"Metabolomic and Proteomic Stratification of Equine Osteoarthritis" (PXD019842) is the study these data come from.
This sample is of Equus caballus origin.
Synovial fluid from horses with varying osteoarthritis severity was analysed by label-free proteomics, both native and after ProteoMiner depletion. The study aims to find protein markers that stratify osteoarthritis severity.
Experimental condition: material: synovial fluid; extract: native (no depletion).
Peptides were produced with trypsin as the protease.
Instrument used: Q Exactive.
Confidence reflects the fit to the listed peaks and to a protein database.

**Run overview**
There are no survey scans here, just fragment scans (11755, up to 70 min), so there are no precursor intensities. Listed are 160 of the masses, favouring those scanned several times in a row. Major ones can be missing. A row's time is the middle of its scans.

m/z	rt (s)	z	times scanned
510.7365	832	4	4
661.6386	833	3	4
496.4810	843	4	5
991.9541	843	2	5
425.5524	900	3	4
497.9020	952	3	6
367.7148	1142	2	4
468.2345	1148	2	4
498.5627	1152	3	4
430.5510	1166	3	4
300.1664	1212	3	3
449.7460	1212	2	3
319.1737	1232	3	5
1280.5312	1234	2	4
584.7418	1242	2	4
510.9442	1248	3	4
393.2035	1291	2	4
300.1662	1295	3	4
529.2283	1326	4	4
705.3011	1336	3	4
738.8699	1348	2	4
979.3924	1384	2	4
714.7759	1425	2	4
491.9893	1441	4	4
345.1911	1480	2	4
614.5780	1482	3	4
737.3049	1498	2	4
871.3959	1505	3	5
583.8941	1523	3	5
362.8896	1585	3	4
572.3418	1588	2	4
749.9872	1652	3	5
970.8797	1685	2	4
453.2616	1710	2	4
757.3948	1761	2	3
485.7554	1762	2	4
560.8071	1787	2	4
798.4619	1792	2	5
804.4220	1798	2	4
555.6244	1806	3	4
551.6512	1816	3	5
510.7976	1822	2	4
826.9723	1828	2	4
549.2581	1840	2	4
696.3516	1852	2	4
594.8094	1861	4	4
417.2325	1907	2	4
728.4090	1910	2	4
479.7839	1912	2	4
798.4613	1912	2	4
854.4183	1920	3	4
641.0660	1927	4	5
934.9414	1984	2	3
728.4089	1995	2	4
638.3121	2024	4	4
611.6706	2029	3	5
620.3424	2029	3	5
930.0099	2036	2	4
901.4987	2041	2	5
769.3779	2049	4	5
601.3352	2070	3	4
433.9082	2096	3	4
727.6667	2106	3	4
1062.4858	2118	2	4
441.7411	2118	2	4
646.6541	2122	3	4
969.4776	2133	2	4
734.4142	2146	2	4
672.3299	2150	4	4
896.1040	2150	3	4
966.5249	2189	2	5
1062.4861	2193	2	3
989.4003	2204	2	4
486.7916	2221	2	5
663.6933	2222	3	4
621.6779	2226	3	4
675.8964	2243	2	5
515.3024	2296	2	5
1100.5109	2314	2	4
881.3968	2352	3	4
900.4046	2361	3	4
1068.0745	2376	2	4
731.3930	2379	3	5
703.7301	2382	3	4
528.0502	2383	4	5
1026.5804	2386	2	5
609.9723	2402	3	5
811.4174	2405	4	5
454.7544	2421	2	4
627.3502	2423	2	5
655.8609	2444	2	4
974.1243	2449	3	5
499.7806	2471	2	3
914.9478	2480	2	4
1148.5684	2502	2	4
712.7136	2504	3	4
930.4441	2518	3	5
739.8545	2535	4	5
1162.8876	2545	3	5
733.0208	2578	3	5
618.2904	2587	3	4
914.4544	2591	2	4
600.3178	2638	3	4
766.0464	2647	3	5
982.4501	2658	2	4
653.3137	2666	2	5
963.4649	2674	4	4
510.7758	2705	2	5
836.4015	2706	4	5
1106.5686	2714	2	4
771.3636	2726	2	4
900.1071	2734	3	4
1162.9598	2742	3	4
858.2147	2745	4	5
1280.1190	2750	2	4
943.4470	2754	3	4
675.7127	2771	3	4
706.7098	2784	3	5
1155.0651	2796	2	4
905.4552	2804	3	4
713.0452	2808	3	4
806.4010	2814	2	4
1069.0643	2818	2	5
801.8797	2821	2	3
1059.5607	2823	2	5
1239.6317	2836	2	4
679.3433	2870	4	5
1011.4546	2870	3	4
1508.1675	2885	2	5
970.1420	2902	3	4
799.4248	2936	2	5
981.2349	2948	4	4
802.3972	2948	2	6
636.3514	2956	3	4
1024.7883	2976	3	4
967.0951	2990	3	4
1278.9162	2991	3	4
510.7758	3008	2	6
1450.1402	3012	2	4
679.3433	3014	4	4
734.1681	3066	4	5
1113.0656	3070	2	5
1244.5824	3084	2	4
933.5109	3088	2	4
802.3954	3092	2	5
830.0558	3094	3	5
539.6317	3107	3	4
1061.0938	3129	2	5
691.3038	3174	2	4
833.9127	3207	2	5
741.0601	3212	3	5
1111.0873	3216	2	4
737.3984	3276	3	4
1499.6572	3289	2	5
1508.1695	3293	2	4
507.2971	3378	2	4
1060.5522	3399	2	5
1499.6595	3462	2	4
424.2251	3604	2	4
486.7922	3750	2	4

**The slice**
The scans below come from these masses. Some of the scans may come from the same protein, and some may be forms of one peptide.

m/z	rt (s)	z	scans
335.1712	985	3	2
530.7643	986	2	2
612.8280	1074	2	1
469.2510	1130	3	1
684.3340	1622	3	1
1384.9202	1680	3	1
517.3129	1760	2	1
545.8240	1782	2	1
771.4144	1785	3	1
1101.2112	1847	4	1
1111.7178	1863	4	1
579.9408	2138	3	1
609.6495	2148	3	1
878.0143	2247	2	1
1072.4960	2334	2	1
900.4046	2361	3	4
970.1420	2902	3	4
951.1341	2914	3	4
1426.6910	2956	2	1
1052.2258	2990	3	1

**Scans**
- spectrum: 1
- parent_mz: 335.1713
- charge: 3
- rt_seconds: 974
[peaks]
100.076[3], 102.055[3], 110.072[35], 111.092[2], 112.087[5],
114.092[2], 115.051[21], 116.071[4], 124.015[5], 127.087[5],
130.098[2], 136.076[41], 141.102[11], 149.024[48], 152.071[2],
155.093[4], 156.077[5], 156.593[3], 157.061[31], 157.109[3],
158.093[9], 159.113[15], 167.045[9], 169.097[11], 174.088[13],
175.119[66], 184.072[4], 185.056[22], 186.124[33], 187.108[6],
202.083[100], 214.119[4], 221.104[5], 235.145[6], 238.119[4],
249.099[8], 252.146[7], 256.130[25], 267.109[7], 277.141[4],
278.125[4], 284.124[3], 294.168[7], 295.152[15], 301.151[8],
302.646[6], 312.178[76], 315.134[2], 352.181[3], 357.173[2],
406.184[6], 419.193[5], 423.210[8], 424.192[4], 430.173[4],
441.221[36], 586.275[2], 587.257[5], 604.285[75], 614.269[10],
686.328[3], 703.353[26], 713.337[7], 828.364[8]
Potential peptides:
#1 VSNVYEHR | 99%
Protein: Fetuin B (FETUB, F6RRV1)
Fragment assignments:
mz,ion
102.055,immonium E
110.072,immonium H
112.087,immonium R-NH3
136.076,immonium Y
156.593,y2++
157.109,y1-H2O
158.093,y1-NH3
159.113,a2
169.097,b2-H2O
174.088,int SN-CO
175.119,y1
184.072,int SN-H2O
186.124,int NV-CO
187.108,b2
202.083,int SN
214.119,int NV
249.099,int EH-H2O
267.109,int EH
284.124,b3-NH3
294.168,y2-H2O
295.152,y2-NH3
301.151,b3
302.646,y4++
312.178,y2
352.181,y5++
423.210,y3-H2O
424.192,y3-NH3
430.173,int YEH
441.221,y3
586.275,y4-H2O
587.257,y4-NH3
604.285,y4
686.328,y5-NH3
703.353,y5

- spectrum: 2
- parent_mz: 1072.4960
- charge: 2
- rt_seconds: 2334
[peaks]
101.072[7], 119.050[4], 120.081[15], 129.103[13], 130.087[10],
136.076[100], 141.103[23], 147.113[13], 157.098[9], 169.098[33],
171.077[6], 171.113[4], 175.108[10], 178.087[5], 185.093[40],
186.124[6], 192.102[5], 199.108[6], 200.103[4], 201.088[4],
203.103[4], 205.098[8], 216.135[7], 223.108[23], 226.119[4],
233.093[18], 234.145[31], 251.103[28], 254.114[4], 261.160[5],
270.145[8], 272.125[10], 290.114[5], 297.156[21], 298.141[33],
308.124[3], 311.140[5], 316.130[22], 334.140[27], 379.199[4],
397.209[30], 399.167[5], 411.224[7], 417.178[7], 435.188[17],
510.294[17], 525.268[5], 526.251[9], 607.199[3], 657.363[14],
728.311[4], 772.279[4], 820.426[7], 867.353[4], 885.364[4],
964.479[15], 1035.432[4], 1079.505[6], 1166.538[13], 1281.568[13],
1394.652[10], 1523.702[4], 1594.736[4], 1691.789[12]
Potential peptides:
#1 YSTTPAQ(+0.98)LDSDGSYFLYSK | 99%
Protein: Immunoglobulin heavy constant mu (IGHM, A0A5F5PLA4)
Fragment assignments:
mz,ion
120.081,immonium F
129.103,y1-H2O
130.087,y1-NH3
136.076,immonium Y
141.103,int PA-CO
147.113,y1
169.098,int PA
171.113,int TP-CO
175.108,int TT-CO
185.093,int TT-H2O
199.108,int TP
201.088,int AQ(+0.98)
203.103,int TT
216.135,y2-H2O
223.108,a2
233.093,b2-H2O
234.145,y2
251.103,b2
261.160,int FL
270.145,int TPA
290.114,int GSY-H2O
298.141,int PAQ(+0.98)
308.124,int GSY
311.140,int YF
334.140,b3-H2O
379.199,y3-H2O
397.209,y3
411.224,int PAQ(+0.98)L
435.188,b4-H2O
510.294,y4
526.251,int PAQ(+0.98)LD
657.363,y5
820.426,y6
964.479,y8
1079.505,y9
1166.538,y10
1281.568,y11
1394.652,y12
1523.702,y13
1594.736,y14
1691.789,y15

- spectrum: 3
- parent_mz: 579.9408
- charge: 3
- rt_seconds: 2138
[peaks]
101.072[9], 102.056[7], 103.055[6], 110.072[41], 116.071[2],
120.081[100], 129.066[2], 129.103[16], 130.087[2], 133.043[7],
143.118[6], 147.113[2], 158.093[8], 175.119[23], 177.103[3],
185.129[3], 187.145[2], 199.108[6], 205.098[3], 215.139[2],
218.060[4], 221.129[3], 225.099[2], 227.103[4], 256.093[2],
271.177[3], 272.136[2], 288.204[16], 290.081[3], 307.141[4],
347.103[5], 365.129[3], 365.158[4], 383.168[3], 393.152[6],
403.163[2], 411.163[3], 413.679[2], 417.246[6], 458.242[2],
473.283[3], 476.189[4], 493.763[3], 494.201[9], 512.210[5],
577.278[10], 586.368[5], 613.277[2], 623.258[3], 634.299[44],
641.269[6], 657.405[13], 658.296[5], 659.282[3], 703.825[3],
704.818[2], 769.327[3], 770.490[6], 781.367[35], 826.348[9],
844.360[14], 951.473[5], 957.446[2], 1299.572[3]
Potential peptides:
#1 EGSHTFQGLFGC(+57.02)ELR | 99%
Protein: Zinc-alpha-2-glycoprotein (AZGP1, A0A3Q2I8Y6)
Fragment assignments:
mz,ion
101.072,immonium Q
102.056,a1
110.072,immonium H
120.081,immonium F
133.043,immonium C(cam)
158.093,y1-NH3
175.119,y1
177.103,int FG-CO
205.098,int FG
218.060,int GC(+57.02)
225.099,int SH
256.093,b3-H2O
271.177,y2-NH3
288.204,y2
290.081,int C(+57.02)E
347.103,int GC(+57.02)E
365.129,int FGC(+57.02)
383.168,a4
393.152,b4-H2O
403.163,int C(+57.02)EL
411.163,b4
413.679,b8-H2O++
417.246,y3
494.201,b5-H2O
512.210,b5
577.278,y4
634.299,y5
641.269,b6-H2O
659.282,b6
769.327,b7-H2O
781.367,y6
826.348,b8-H2O
844.360,b8
951.473,y8
957.446,b9

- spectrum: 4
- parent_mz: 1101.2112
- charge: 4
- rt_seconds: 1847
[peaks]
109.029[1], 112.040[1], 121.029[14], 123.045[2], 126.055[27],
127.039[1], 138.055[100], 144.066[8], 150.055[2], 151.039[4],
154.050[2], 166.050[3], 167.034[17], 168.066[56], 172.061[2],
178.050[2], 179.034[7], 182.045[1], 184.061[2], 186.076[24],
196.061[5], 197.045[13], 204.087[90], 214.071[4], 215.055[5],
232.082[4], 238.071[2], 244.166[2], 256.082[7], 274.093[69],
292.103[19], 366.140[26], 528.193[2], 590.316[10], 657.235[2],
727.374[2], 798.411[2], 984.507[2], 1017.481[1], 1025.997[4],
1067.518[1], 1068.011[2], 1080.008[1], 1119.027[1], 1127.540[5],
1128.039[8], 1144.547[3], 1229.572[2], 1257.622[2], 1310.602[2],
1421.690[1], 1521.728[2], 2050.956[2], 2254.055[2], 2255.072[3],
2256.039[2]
Potential peptides:
#1 SSLNQTYIC(+57.02)SVAHPASSTK, glycosylated (about 2351 Da of glycan, composition uncertain) | 90%
Protein: Immunoglobulin heavy constant mu (IGHM, H9GZQ9)
Fragment assignments:
mz,ion
138.055,oxonium HexNAc fragment
144.066,oxonium HexNAc fragment
168.066,oxonium HexNAc-2H2O
186.076,oxonium HexNAc-H2O
204.087,oxonium HexNAc
366.140,oxonium HexHexNAc
528.193,oxonium Hex2HexNAc
590.316,y6
727.374,y7
798.411,y8
984.507,y10
1025.997,Y0++
1127.540,Y1++
1128.039,Y1++ M+1
1144.547,y11
1257.622,y12
1521.728,y14
2050.956,Y0
2254.055,Y1
2255.072,Y1 M+1

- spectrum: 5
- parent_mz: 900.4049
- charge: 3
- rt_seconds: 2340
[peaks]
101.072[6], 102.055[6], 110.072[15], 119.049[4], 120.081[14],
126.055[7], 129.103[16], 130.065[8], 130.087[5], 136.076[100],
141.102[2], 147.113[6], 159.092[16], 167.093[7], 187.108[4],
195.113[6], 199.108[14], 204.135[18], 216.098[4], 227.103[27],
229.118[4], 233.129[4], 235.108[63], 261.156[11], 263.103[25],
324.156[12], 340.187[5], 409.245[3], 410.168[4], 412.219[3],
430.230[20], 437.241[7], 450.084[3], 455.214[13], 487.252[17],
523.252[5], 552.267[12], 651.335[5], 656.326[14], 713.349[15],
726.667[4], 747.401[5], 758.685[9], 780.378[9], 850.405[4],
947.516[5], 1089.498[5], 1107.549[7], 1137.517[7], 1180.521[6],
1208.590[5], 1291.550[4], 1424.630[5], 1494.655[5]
Potential peptides:
#1 DFYPPEIDVEWQSNEH(+57.02)PEPEGK | 30%
#2 DFYPPEIDVEWQSNEHPE(+57.02)PEGK | 5%
Protein: Immunoglobulin heavy constant mu (IGHM, H9GZQ9), if the peptide is right
Fragment assignments (top candidate):
mz,ion
101.072,immonium Q
102.055,immonium E
110.072,immonium H
120.081,immonium F
129.103,y1-H2O
130.087,y1-NH3
136.076,immonium Y
147.113,y1
159.092,immonium W
167.093,y3++
187.108,y2-NH3
195.113,int PP
199.108,int PE-CO
204.135,y2
216.098,int QS
227.103,int PE
229.118,int ID
235.108,a2
263.103,b2
324.156,int PPE
340.187,int PEI
412.219,y4-H2O
430.230,y4
437.241,int PPEI
455.214,int PEID
552.267,int PPEID
651.335,int PPEIDV
656.326,y6
758.685,y19+++
850.405,y7
1137.517,y19++
1180.521,y10
1291.550,y11-NH3
1494.655,y12

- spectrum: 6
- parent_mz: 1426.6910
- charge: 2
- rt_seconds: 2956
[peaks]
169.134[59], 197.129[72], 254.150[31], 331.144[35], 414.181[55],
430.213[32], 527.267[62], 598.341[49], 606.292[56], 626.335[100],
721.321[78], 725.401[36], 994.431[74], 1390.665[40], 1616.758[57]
Potential peptides:
#1 VPVGC(+57.02)LVSNYFPEPVTVSWN(+0.98)C(+57.02)DALK | 90%
Protein: Immunoglobulin heavy constant mu (IGHM, H9GZQ9)
Fragment assignments:
mz,ion
169.134,a2
197.129,b2
254.150,int PVG
331.144,int GC(+57.02)L
414.181,int PVGC(+57.02)
430.213,int VGC(+57.02)L
527.267,int PVGC(+57.02)L
598.341,a6
606.292,y5
626.335,b6
721.321,y6
725.401,b7
994.431,y8
1390.665,y12
1616.758,y14

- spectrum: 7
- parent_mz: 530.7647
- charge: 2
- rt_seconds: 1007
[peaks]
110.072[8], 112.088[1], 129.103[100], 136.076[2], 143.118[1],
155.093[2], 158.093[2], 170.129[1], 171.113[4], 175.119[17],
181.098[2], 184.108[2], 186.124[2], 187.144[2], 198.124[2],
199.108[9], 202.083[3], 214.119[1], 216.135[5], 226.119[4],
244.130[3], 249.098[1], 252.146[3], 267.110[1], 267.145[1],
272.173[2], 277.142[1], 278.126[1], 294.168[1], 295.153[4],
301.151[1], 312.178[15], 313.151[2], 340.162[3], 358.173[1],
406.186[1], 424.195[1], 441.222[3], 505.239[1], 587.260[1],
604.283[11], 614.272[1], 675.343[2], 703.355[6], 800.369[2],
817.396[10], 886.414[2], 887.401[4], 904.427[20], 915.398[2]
Relative to scan 1, this peptide measures about 57.02 Da heavier. The peaks in common include that scan's y1, y2, y3, y4 and y5. Moved by the same mass: that scan's b2 to 244.130, b3 to 358.173.
Potential peptides:
#1 (+57.02)-VSNVYEHR | 90%
Protein: Fetuin B (FETUB, F6RRV1)
Fragment assignments:
mz,ion
110.072,immonium H
112.088,immonium R-NH3
129.103,a1
136.076,immonium Y
158.093,y1-NH3
175.119,y1
186.124,int NV-CO
202.083,int SN
214.119,int NV
216.135,a2
226.119,b2-H2O
244.130,b2
249.098,int EH-H2O
267.110,int EH
294.168,y2-H2O
295.153,y2-NH3
301.151,int SNV
312.178,y2
340.162,b3-H2O
358.173,b3
424.195,y3-NH3
441.222,y3
587.260,y4-NH3
604.283,y4
703.355,y5
800.369,y6-NH3
817.396,y6
886.414,b7
887.401,y7-NH3
904.427,y7

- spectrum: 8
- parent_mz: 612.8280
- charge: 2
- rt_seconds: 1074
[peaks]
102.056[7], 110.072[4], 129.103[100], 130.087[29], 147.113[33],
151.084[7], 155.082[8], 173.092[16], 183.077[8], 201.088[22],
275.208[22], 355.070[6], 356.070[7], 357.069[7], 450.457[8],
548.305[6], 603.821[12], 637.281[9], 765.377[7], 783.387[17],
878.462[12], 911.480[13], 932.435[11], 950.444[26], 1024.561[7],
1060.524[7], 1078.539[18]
Potential peptides:
#1 EALKLEEDKK with a sodium ion in place of a proton (+21.982 Da) (unlocalised) | 90%
Protein: Complement C3 (C3, A0A9L0RG95)
Fragment assignments:
mz,ion
102.056,a1
129.103,y1-H2O
130.087,y1-NH3
147.113,y1
173.092,a2
183.077,b2-H2O
201.088,b2
275.208,y2
548.305,y9++
603.821,precursor-H2O++
765.377,y6-H2O
783.387,y6
911.480,y7
932.435,b8-H2O
950.444,b8
1024.561,y8
1060.524,b9-H2O
1078.539,b9

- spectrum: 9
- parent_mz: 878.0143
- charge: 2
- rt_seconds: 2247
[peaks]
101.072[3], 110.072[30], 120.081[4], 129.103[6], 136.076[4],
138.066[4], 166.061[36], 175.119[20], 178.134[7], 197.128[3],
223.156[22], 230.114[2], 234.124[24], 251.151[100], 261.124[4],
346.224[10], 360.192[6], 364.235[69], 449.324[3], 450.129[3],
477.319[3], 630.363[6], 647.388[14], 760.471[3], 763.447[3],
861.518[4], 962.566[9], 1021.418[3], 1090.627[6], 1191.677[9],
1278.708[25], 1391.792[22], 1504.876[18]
Potential peptides:
#1 IHLISTQTTIPYVLR | 99%
Protein: Fibrinogen gamma chain (FGG, F6W2Y1)
Fragment assignments:
mz,ion
101.072,immonium Q
110.072,immonium H
136.076,immonium Y
175.119,y1
223.156,a2
230.114,int TQ
251.151,b2
261.124,int PY
346.224,b3-H2O
360.192,int PYV
364.235,b3
449.324,a4
477.319,b4
630.363,y5-NH3
647.388,y5
760.471,y6
861.518,y7
962.566,y8
1090.627,y9
1191.677,y10
1278.708,y11
1391.792,y12
1504.876,y13

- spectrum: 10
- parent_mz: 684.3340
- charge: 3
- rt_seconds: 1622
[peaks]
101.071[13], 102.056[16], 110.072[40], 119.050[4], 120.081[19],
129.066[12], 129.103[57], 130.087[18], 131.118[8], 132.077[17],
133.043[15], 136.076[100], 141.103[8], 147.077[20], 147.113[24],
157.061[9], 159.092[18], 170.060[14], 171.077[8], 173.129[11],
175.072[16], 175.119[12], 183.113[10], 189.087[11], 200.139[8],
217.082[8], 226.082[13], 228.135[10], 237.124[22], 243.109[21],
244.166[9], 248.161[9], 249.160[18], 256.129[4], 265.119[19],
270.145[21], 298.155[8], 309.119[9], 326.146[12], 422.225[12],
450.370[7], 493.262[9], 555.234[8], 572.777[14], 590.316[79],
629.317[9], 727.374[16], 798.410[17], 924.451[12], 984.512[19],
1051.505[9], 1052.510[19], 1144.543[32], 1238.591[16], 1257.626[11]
Potential peptides:
#1 SSLNQTYIC(+57.02)SVAHPASSTK | 99%
Protein: Immunoglobulin heavy constant mu (IGHM, H9GZQ9)
Fragment assignments:
mz,ion
101.071,immonium Q
110.072,immonium H
129.103,y1-H2O
130.087,y1-NH3
133.043,immonium C(cam)
136.076,immonium Y
147.077,a2
147.113,y1
157.061,b2-H2O
171.077,int ST-H2O
175.072,b2
189.087,int ST
200.139,int LN-CO
228.135,int LN
237.124,int TY-CO
243.109,int NQ
248.161,y2
256.129,int PAS
265.119,int TY
270.145,b3-H2O
422.225,y4
493.262,y5
572.777,y11++
590.316,y6
629.317,y12++
727.374,y7
798.410,y8
984.512,y10
1144.543,y11
1257.626,y12

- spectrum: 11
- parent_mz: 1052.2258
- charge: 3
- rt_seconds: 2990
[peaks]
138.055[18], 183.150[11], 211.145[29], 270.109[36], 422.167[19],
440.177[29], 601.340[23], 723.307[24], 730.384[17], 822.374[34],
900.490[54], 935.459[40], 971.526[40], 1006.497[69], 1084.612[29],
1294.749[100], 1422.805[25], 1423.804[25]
Potential peptides:
#1 DGQEHGVVLAPDGSTVAVQPLLAGLEAGLQGR | 90%
Protein: Peptidoglycan recognition protein 2 (A0A3Q2HAH3)
Fragment assignments:
mz,ion
183.150,int PL-CO
211.145,int PL
270.109,int PDG
601.340,y6
723.307,b7
730.384,y7
822.374,b8
900.490,y9
935.459,b9
971.526,y10
1006.497,b10
1084.612,y11
1294.749,y13
1422.805,y14
1423.804,y14 M+1

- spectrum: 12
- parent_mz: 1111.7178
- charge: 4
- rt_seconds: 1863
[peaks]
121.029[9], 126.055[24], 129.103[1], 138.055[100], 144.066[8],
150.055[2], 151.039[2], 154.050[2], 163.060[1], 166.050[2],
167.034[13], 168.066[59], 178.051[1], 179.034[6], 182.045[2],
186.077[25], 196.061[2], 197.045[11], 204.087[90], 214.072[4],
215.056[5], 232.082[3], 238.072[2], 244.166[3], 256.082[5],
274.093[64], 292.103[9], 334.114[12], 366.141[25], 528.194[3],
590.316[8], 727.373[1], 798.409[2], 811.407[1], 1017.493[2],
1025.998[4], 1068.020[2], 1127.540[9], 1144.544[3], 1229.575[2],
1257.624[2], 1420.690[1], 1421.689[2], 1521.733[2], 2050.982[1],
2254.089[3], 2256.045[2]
Potential peptides:
#1 SSLNQTYIC(+57.02)SVAHPASSTK with an N-glycan of about 2393 Da, composition not settled | 90%
Protein: Immunoglobulin heavy constant mu (IGHM, H9GZQ9)
Fragment assignments:
mz,ion
129.103,y1-H2O
138.055,oxonium HexNAc fragment
144.066,oxonium HexNAc fragment
168.066,oxonium HexNAc-2H2O
186.077,oxonium HexNAc-H2O
204.087,oxonium HexNAc
274.093,oxonium NeuAc-H2O
292.103,oxonium NeuAc
366.141,oxonium HexHexNAc
528.194,oxonium Hex2HexNAc
590.316,y6
727.373,y7
798.409,y8
1025.998,Y0++
1127.540,Y1++
1144.544,y11
1257.624,y12
1420.690,y13
1421.689,y13 M+1
1521.733,y14
2050.982,Y0

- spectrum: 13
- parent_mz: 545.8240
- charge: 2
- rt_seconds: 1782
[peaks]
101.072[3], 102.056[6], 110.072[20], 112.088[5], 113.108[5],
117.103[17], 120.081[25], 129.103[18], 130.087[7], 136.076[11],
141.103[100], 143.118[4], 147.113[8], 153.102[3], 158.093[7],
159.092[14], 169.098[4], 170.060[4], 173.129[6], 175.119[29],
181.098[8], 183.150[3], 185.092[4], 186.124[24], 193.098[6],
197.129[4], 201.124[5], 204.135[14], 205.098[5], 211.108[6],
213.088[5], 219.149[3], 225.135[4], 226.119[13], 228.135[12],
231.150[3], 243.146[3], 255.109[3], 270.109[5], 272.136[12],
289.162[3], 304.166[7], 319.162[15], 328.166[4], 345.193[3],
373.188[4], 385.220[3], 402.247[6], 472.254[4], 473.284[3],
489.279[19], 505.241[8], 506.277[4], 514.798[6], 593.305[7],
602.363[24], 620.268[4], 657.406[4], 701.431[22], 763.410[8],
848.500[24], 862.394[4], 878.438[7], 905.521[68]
Potential peptides:
#1 (+57.02)-KGFVLSLNR | 85%
Protein: Fetuin B (FETUB, F6RRV1)
Fragment assignments:
mz,ion
112.088,immonium R-NH3
120.081,immonium F
158.093,y1-NH3
173.129,int LS-CO
175.119,y1
186.124,b1
201.124,int LS
205.098,int GF
225.135,b2-H2O
226.119,b2-NH3
228.135,int LN
243.146,b2
272.136,y2-NH3
289.162,y2
304.166,int GFV
373.188,b3-NH3
385.220,y3-NH3
402.247,y3
472.254,b4-NH3
489.279,b4
602.363,b5
701.431,y6
848.500,y7
905.521,y8

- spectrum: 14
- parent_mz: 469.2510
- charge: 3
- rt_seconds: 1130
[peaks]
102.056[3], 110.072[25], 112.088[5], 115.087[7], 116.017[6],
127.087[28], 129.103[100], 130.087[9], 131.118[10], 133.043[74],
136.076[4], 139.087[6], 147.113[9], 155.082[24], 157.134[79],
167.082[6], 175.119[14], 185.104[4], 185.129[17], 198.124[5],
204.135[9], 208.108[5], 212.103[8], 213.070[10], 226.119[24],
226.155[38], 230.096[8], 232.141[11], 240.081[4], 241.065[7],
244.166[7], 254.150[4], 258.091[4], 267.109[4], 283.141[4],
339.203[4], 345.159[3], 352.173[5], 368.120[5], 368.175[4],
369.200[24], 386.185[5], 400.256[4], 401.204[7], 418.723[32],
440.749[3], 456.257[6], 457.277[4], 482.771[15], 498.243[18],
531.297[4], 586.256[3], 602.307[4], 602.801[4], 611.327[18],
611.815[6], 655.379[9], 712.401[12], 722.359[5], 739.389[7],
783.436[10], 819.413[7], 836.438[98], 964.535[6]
Potential peptides:
#1 ALC(+57.02)PKPQIEHGR | 99%
Protein: Complement component 4 binding protein alpha (C4BPA, A0A3Q2HVB6)
Fragment assignments:
mz,ion
102.056,immonium E
110.072,immonium H
112.088,immonium R-NH3
133.043,immonium C(cam)
157.134,a2
175.119,y1
185.104,y3++
185.129,b2
198.124,int PQ-CO
226.119,int PQ
226.155,int PK
230.096,int C(+57.02)P-CO
232.141,y2
258.091,int C(+57.02)P
267.109,int EH
339.203,int PQI
345.159,b3
352.173,y3-NH3
369.200,y3
386.185,int C(+57.02)PK
418.723,y7++
482.771,y8++
498.243,y4
531.297,y9++
602.307,y10-H2O++
602.801,y10-NH3++
611.327,y5
722.359,y6-NH3
739.389,y6
819.413,y7-NH3
836.438,y7
964.535,y8

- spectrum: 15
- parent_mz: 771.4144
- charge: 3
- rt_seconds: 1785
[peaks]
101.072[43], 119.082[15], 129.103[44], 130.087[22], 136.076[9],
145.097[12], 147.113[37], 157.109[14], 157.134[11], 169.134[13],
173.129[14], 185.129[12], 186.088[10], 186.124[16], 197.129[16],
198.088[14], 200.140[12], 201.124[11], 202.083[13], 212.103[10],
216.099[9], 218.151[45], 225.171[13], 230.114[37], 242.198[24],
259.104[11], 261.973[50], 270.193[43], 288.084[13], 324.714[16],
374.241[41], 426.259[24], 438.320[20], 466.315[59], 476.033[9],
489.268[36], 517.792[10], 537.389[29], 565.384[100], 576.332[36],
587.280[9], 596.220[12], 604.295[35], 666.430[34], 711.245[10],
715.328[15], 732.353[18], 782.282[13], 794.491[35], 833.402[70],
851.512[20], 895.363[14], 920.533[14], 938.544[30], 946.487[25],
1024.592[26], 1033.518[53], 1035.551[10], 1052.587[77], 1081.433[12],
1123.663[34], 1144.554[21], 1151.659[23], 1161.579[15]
Potential peptides:
#1 RIPVVTQGSNVQSLTQDDGVAK | 99%
Protein: Complement C3 (C3, A0A9L0RG95)
Fragment assignments:
mz,ion
101.072,immonium Q
129.103,y1-H2O
130.087,y1-NH3
147.113,y1
169.134,int PV-CO
186.088,int QG
197.129,int PV
198.088,int QS-H2O
200.140,y2-H2O
201.124,y2-NH3
202.083,int SN
212.103,int TQ-H2O
216.099,int QS
218.151,y2
230.114,int TQ
242.198,a2
259.104,int GSN
270.193,b2
288.084,int DDG
324.714,b6-H2O++
374.241,y4
426.259,b8++
438.320,a4
466.315,b4
489.268,y5
517.792,b10-H2O++
537.389,a5
565.384,b5
576.332,b11++
604.295,y6
666.430,b6
715.328,y7-NH3
732.353,y7
794.491,b7
833.402,y8
851.512,b8
920.533,b9-H2O
938.544,b9
946.487,y9
1024.592,a10
1033.518,y10
1052.587,b10
1123.663,a11
1144.554,y11-NH3
1151.659,b11
1161.579,y11

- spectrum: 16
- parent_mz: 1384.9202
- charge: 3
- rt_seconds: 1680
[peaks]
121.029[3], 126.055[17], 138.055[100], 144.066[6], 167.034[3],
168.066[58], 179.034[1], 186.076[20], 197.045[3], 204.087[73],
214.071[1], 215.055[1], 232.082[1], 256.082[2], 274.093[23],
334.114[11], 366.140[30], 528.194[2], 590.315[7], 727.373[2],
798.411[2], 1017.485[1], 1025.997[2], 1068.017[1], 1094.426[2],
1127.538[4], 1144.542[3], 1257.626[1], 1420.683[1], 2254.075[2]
Potential peptides:
#1 SSLNQTYIC(+57.02)SVAHPASSTK carrying about 2102 Da of N-glycan of unsettled composition | 90%
Protein: Immunoglobulin heavy constant mu (IGHM, H9GZQ9)
Fragment assignments:
mz,ion
138.055,oxonium HexNAc fragment
144.066,oxonium HexNAc fragment
168.066,oxonium HexNAc-2H2O
186.076,oxonium HexNAc-H2O
204.087,oxonium HexNAc
366.140,oxonium HexHexNAc
528.194,oxonium Hex2HexNAc
590.315,y6
727.373,y7
798.411,y8
1025.997,Y0++
1127.538,Y1++
1144.542,y11
1257.626,y12
1420.683,y13
2254.075,Y1

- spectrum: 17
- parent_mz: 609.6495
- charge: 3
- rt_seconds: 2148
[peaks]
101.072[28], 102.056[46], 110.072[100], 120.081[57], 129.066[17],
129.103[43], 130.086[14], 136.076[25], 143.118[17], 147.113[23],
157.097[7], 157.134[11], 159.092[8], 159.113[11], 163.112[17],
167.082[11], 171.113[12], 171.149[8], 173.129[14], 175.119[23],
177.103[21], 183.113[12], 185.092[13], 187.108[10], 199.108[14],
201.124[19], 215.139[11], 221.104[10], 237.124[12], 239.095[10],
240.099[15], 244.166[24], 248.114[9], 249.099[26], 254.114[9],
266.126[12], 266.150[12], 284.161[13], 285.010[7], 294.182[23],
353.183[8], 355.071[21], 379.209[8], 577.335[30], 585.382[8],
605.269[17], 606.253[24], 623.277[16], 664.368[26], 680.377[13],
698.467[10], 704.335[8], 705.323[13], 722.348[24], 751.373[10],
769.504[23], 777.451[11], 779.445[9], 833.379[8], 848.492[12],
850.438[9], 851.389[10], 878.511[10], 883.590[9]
Potential peptides:
#1 QHLEDVEQALSPSVFK | 99%
Protein: Serpin family G member 1 (SERPING1, F7CZW9)
Fragment assignments:
mz,ion
101.072,a1
102.056,immonium E
110.072,immonium H
120.081,immonium F
129.103,y1-H2O
130.086,y1-NH3
147.113,y1
157.097,int SP-CO
159.113,int SV-CO
167.082,int SP-H2O
173.129,int LS-CO
183.113,int LS-H2O
185.092,int SP
187.108,int SV
201.124,int LS
248.114,b2-H2O
249.099,b2-NH3
266.126,b2
266.150,int PSV-H2O
284.161,int PSV
294.182,y2
379.209,b3
577.335,y5
605.269,b5-H2O
606.253,b5-NH3
623.277,b5
664.368,y6
704.335,b6-H2O
705.323,b6-NH3
722.348,b6
777.451,y7
833.379,b7-H2O
848.492,y8
851.389,b7

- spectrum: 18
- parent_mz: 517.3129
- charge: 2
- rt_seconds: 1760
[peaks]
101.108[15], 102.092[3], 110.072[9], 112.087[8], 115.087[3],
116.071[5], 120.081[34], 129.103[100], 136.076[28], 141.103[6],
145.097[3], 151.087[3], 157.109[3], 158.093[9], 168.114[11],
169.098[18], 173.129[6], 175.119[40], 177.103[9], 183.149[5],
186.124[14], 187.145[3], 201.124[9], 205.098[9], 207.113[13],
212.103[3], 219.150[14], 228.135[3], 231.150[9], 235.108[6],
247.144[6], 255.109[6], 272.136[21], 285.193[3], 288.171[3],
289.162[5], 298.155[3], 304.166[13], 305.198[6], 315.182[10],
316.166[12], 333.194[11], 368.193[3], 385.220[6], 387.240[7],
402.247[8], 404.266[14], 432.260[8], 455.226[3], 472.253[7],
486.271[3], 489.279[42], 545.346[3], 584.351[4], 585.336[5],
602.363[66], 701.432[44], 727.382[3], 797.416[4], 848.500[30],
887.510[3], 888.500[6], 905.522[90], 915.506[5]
Against scan 13, this peptide measures about 57.02 Da lighter. Recurring here: scan 13's y1, y2, y3, y6, y7 and y8. Shifted by that mass: scan 13's b2 to 186.124, b4 to 432.260, b5 to 545.346.
Potential peptides:
#1 KGFVLSLNR | 99%
Protein: Fetuin B (FETUB, F6RRV1)
Fragment assignments:
mz,ion
101.108,a1
112.087,immonium R-NH3
120.081,immonium F
157.109,y1-H2O
158.093,y1-NH3
168.114,b2-H2O
169.098,b2-NH3
173.129,int LS-CO
175.119,y1
177.103,int GF-CO
186.124,b2
201.124,int LS
205.098,int GF
219.150,int FV-CO
228.135,int LN
247.144,int FV
272.136,y2-NH3
289.162,y2
304.166,int GFV
305.198,a3
315.182,b3-H2O
316.166,b3-NH3
333.194,b3
385.220,y3-NH3
402.247,y3
404.266,a4
432.260,b4
472.253,y4-NH3
489.279,y4
545.346,b5
584.351,y5-H2O
585.336,y5-NH3
602.363,y5
701.432,y6
848.500,y7
887.510,y8-H2O
888.500,y8-NH3
905.522,y8

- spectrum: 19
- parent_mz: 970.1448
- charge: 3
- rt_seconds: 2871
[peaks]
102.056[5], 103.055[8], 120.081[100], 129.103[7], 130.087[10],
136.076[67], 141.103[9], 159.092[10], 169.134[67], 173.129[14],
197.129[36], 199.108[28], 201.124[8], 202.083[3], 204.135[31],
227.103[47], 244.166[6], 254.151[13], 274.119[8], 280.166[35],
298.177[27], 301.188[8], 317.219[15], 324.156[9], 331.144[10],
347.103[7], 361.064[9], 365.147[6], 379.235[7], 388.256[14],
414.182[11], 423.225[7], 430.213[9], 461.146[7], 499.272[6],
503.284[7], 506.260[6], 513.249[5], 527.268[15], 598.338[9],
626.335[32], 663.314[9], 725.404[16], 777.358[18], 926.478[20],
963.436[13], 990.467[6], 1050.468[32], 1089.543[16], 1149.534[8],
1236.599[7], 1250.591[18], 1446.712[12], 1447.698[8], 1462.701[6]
Potential peptides: no reliable match

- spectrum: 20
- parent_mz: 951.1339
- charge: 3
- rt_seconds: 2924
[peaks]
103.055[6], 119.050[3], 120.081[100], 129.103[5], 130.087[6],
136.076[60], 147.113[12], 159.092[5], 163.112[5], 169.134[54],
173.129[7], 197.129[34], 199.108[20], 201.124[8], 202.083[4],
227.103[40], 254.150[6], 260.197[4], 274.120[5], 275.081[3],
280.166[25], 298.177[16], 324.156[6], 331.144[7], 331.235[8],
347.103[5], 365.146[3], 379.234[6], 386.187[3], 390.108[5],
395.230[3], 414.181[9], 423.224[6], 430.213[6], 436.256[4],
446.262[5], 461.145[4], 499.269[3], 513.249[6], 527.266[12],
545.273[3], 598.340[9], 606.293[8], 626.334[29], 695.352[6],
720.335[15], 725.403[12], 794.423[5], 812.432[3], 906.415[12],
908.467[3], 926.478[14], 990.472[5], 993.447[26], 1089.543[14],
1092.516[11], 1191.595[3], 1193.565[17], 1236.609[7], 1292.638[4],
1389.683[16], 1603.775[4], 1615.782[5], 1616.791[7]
Relative to scan 6, this peptide measures about 0.99 Da lighter. The peaks in common include scan 6's b2, b6, b7 and y5. Moved by the same mass: that scan's y6 to 720.335, y8 to 993.447, y12 to 1389.683, y14 to 1615.782.
Potential peptides:
#1 VPVGC(+57.02)LVSNYFPEPVTVSWNC(+57.02)DALK | 99%
Protein: Immunoglobulin heavy constant mu (IGHM, H9GZQ9)
Fragment assignments:
mz,ion
120.081,immonium F
129.103,y1-H2O
130.087,y1-NH3
136.076,immonium Y
147.113,y1
159.092,immonium W
169.134,a2
173.129,int VT-CO
197.129,b2
199.108,int PE-CO
201.124,int VT
202.083,int SN
227.103,int PE
254.150,int PVG
260.197,y2
274.120,int SW
275.081,int NC(+57.02)
280.166,int PVT-H2O
298.177,int PVT
324.156,int PEP
331.144,int GC(+57.02)L
331.235,y3
347.103,int C(+57.02)DA
365.146,int SNY
390.108,int NC(+57.02)D
414.181,int PVGC(+57.02)
423.224,int PEPV
430.213,int VGC(+57.02)L
446.262,y4
461.145,int NC(+57.02)DA
513.249,b5
527.266,int PVGC(+57.02)L
598.340,a6
606.293,y5
626.334,b6
695.352,y12++
720.335,y6
725.403,b7
794.423,b8-H2O
812.432,b8
906.415,y7
908.467,b9-H2O
926.478,b9
993.447,y8
1089.543,b10
1092.516,y9
1193.565,y10
1236.609,b11
1292.638,y11
1389.683,y12
1615.782,y14
1616.791,y14 M+1

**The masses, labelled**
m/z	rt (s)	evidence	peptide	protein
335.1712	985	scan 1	VSNVYEHR	FETUB
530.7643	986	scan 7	(+57.02)-VSNVYEHR	FETUB
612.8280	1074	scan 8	EALKLEEDKK and a sodium ion in place of a proton (+21.982 Da), position not fixed by the fragments	Complement C3 (A0A9L0RG95)
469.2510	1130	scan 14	ALC(+57.02)PKPQIEHGR	C4BPA
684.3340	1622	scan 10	SSLNQTYIC(+57.02)SVAHPASSTK	IGHM
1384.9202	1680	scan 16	SSLNQTYIC(+57.02)SVAHPASSTK carrying about 2102 Da of N-glycan of unsettled composition	IGHM
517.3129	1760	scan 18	KGFVLSLNR	FETUB
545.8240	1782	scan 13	(+57.02)-KGFVLSLNR	FETUB
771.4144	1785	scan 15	RIPVVTQGSNVQSLTQDDGVAK	Complement C3 (A0A9L0RG95)
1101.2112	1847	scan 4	SSLNQTYIC(+57.02)SVAHPASSTK carrying about 2351 Da of N-glycan of unsettled composition	IGHM
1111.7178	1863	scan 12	SSLNQTYIC(+57.02)SVAHPASSTK with an N-glycan of about 2393 Da, composition not settled	IGHM
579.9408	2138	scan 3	EGSHTFQGLFGC(+57.02)ELR	AZGP1
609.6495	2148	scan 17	QHLEDVEQALSPSVFK	SERPING1
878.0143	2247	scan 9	IHLISTQTTIPYVLR	FGG
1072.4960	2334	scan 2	YSTTPAQ(+0.98)LDSDGSYFLYSK	IGHM
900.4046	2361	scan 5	DFYPPEIDVEWQSNEH(+57.02)PEPEGK (only a guess)	IGHM, if the peptide is right
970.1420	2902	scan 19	unknown	-
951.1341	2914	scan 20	VPVGC(+57.02)LVSNYFPEPVTVSWNC(+57.02)DALK	IGHM
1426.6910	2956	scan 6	VPVGC(+57.02)LVSNYFPEPVTVSWN(+0.98)C(+57.02)DALK	IGHM
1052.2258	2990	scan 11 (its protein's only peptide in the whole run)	DGQEHGVVLAPDGSTVAVQPLLAGLEAGLQGR	Peptidoglycan recognition protein 2 (A0A3Q2HAH3) (rests on one peptide)

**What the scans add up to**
- Scans 1, 7, 13 and 18: 2 peptides of Fetuin B (FETUB, F6RRV1). These scans cover residues 63-79 of its 371 residues.
- Scans 4, 6, 10, 12, 16 and 20: 2 peptides of Immunoglobulin heavy constant mu (IGHM, H9GZQ9). These scans cover residues 152-176 and 203-221 of its 525 residues. Scan 5 may belong here too.
- Scans 8 and 15: 2 peptides of Complement C3 (C3, A0A9L0RG95). These scans cover residues 459-480 and 1665-1674 of its 1736 residues.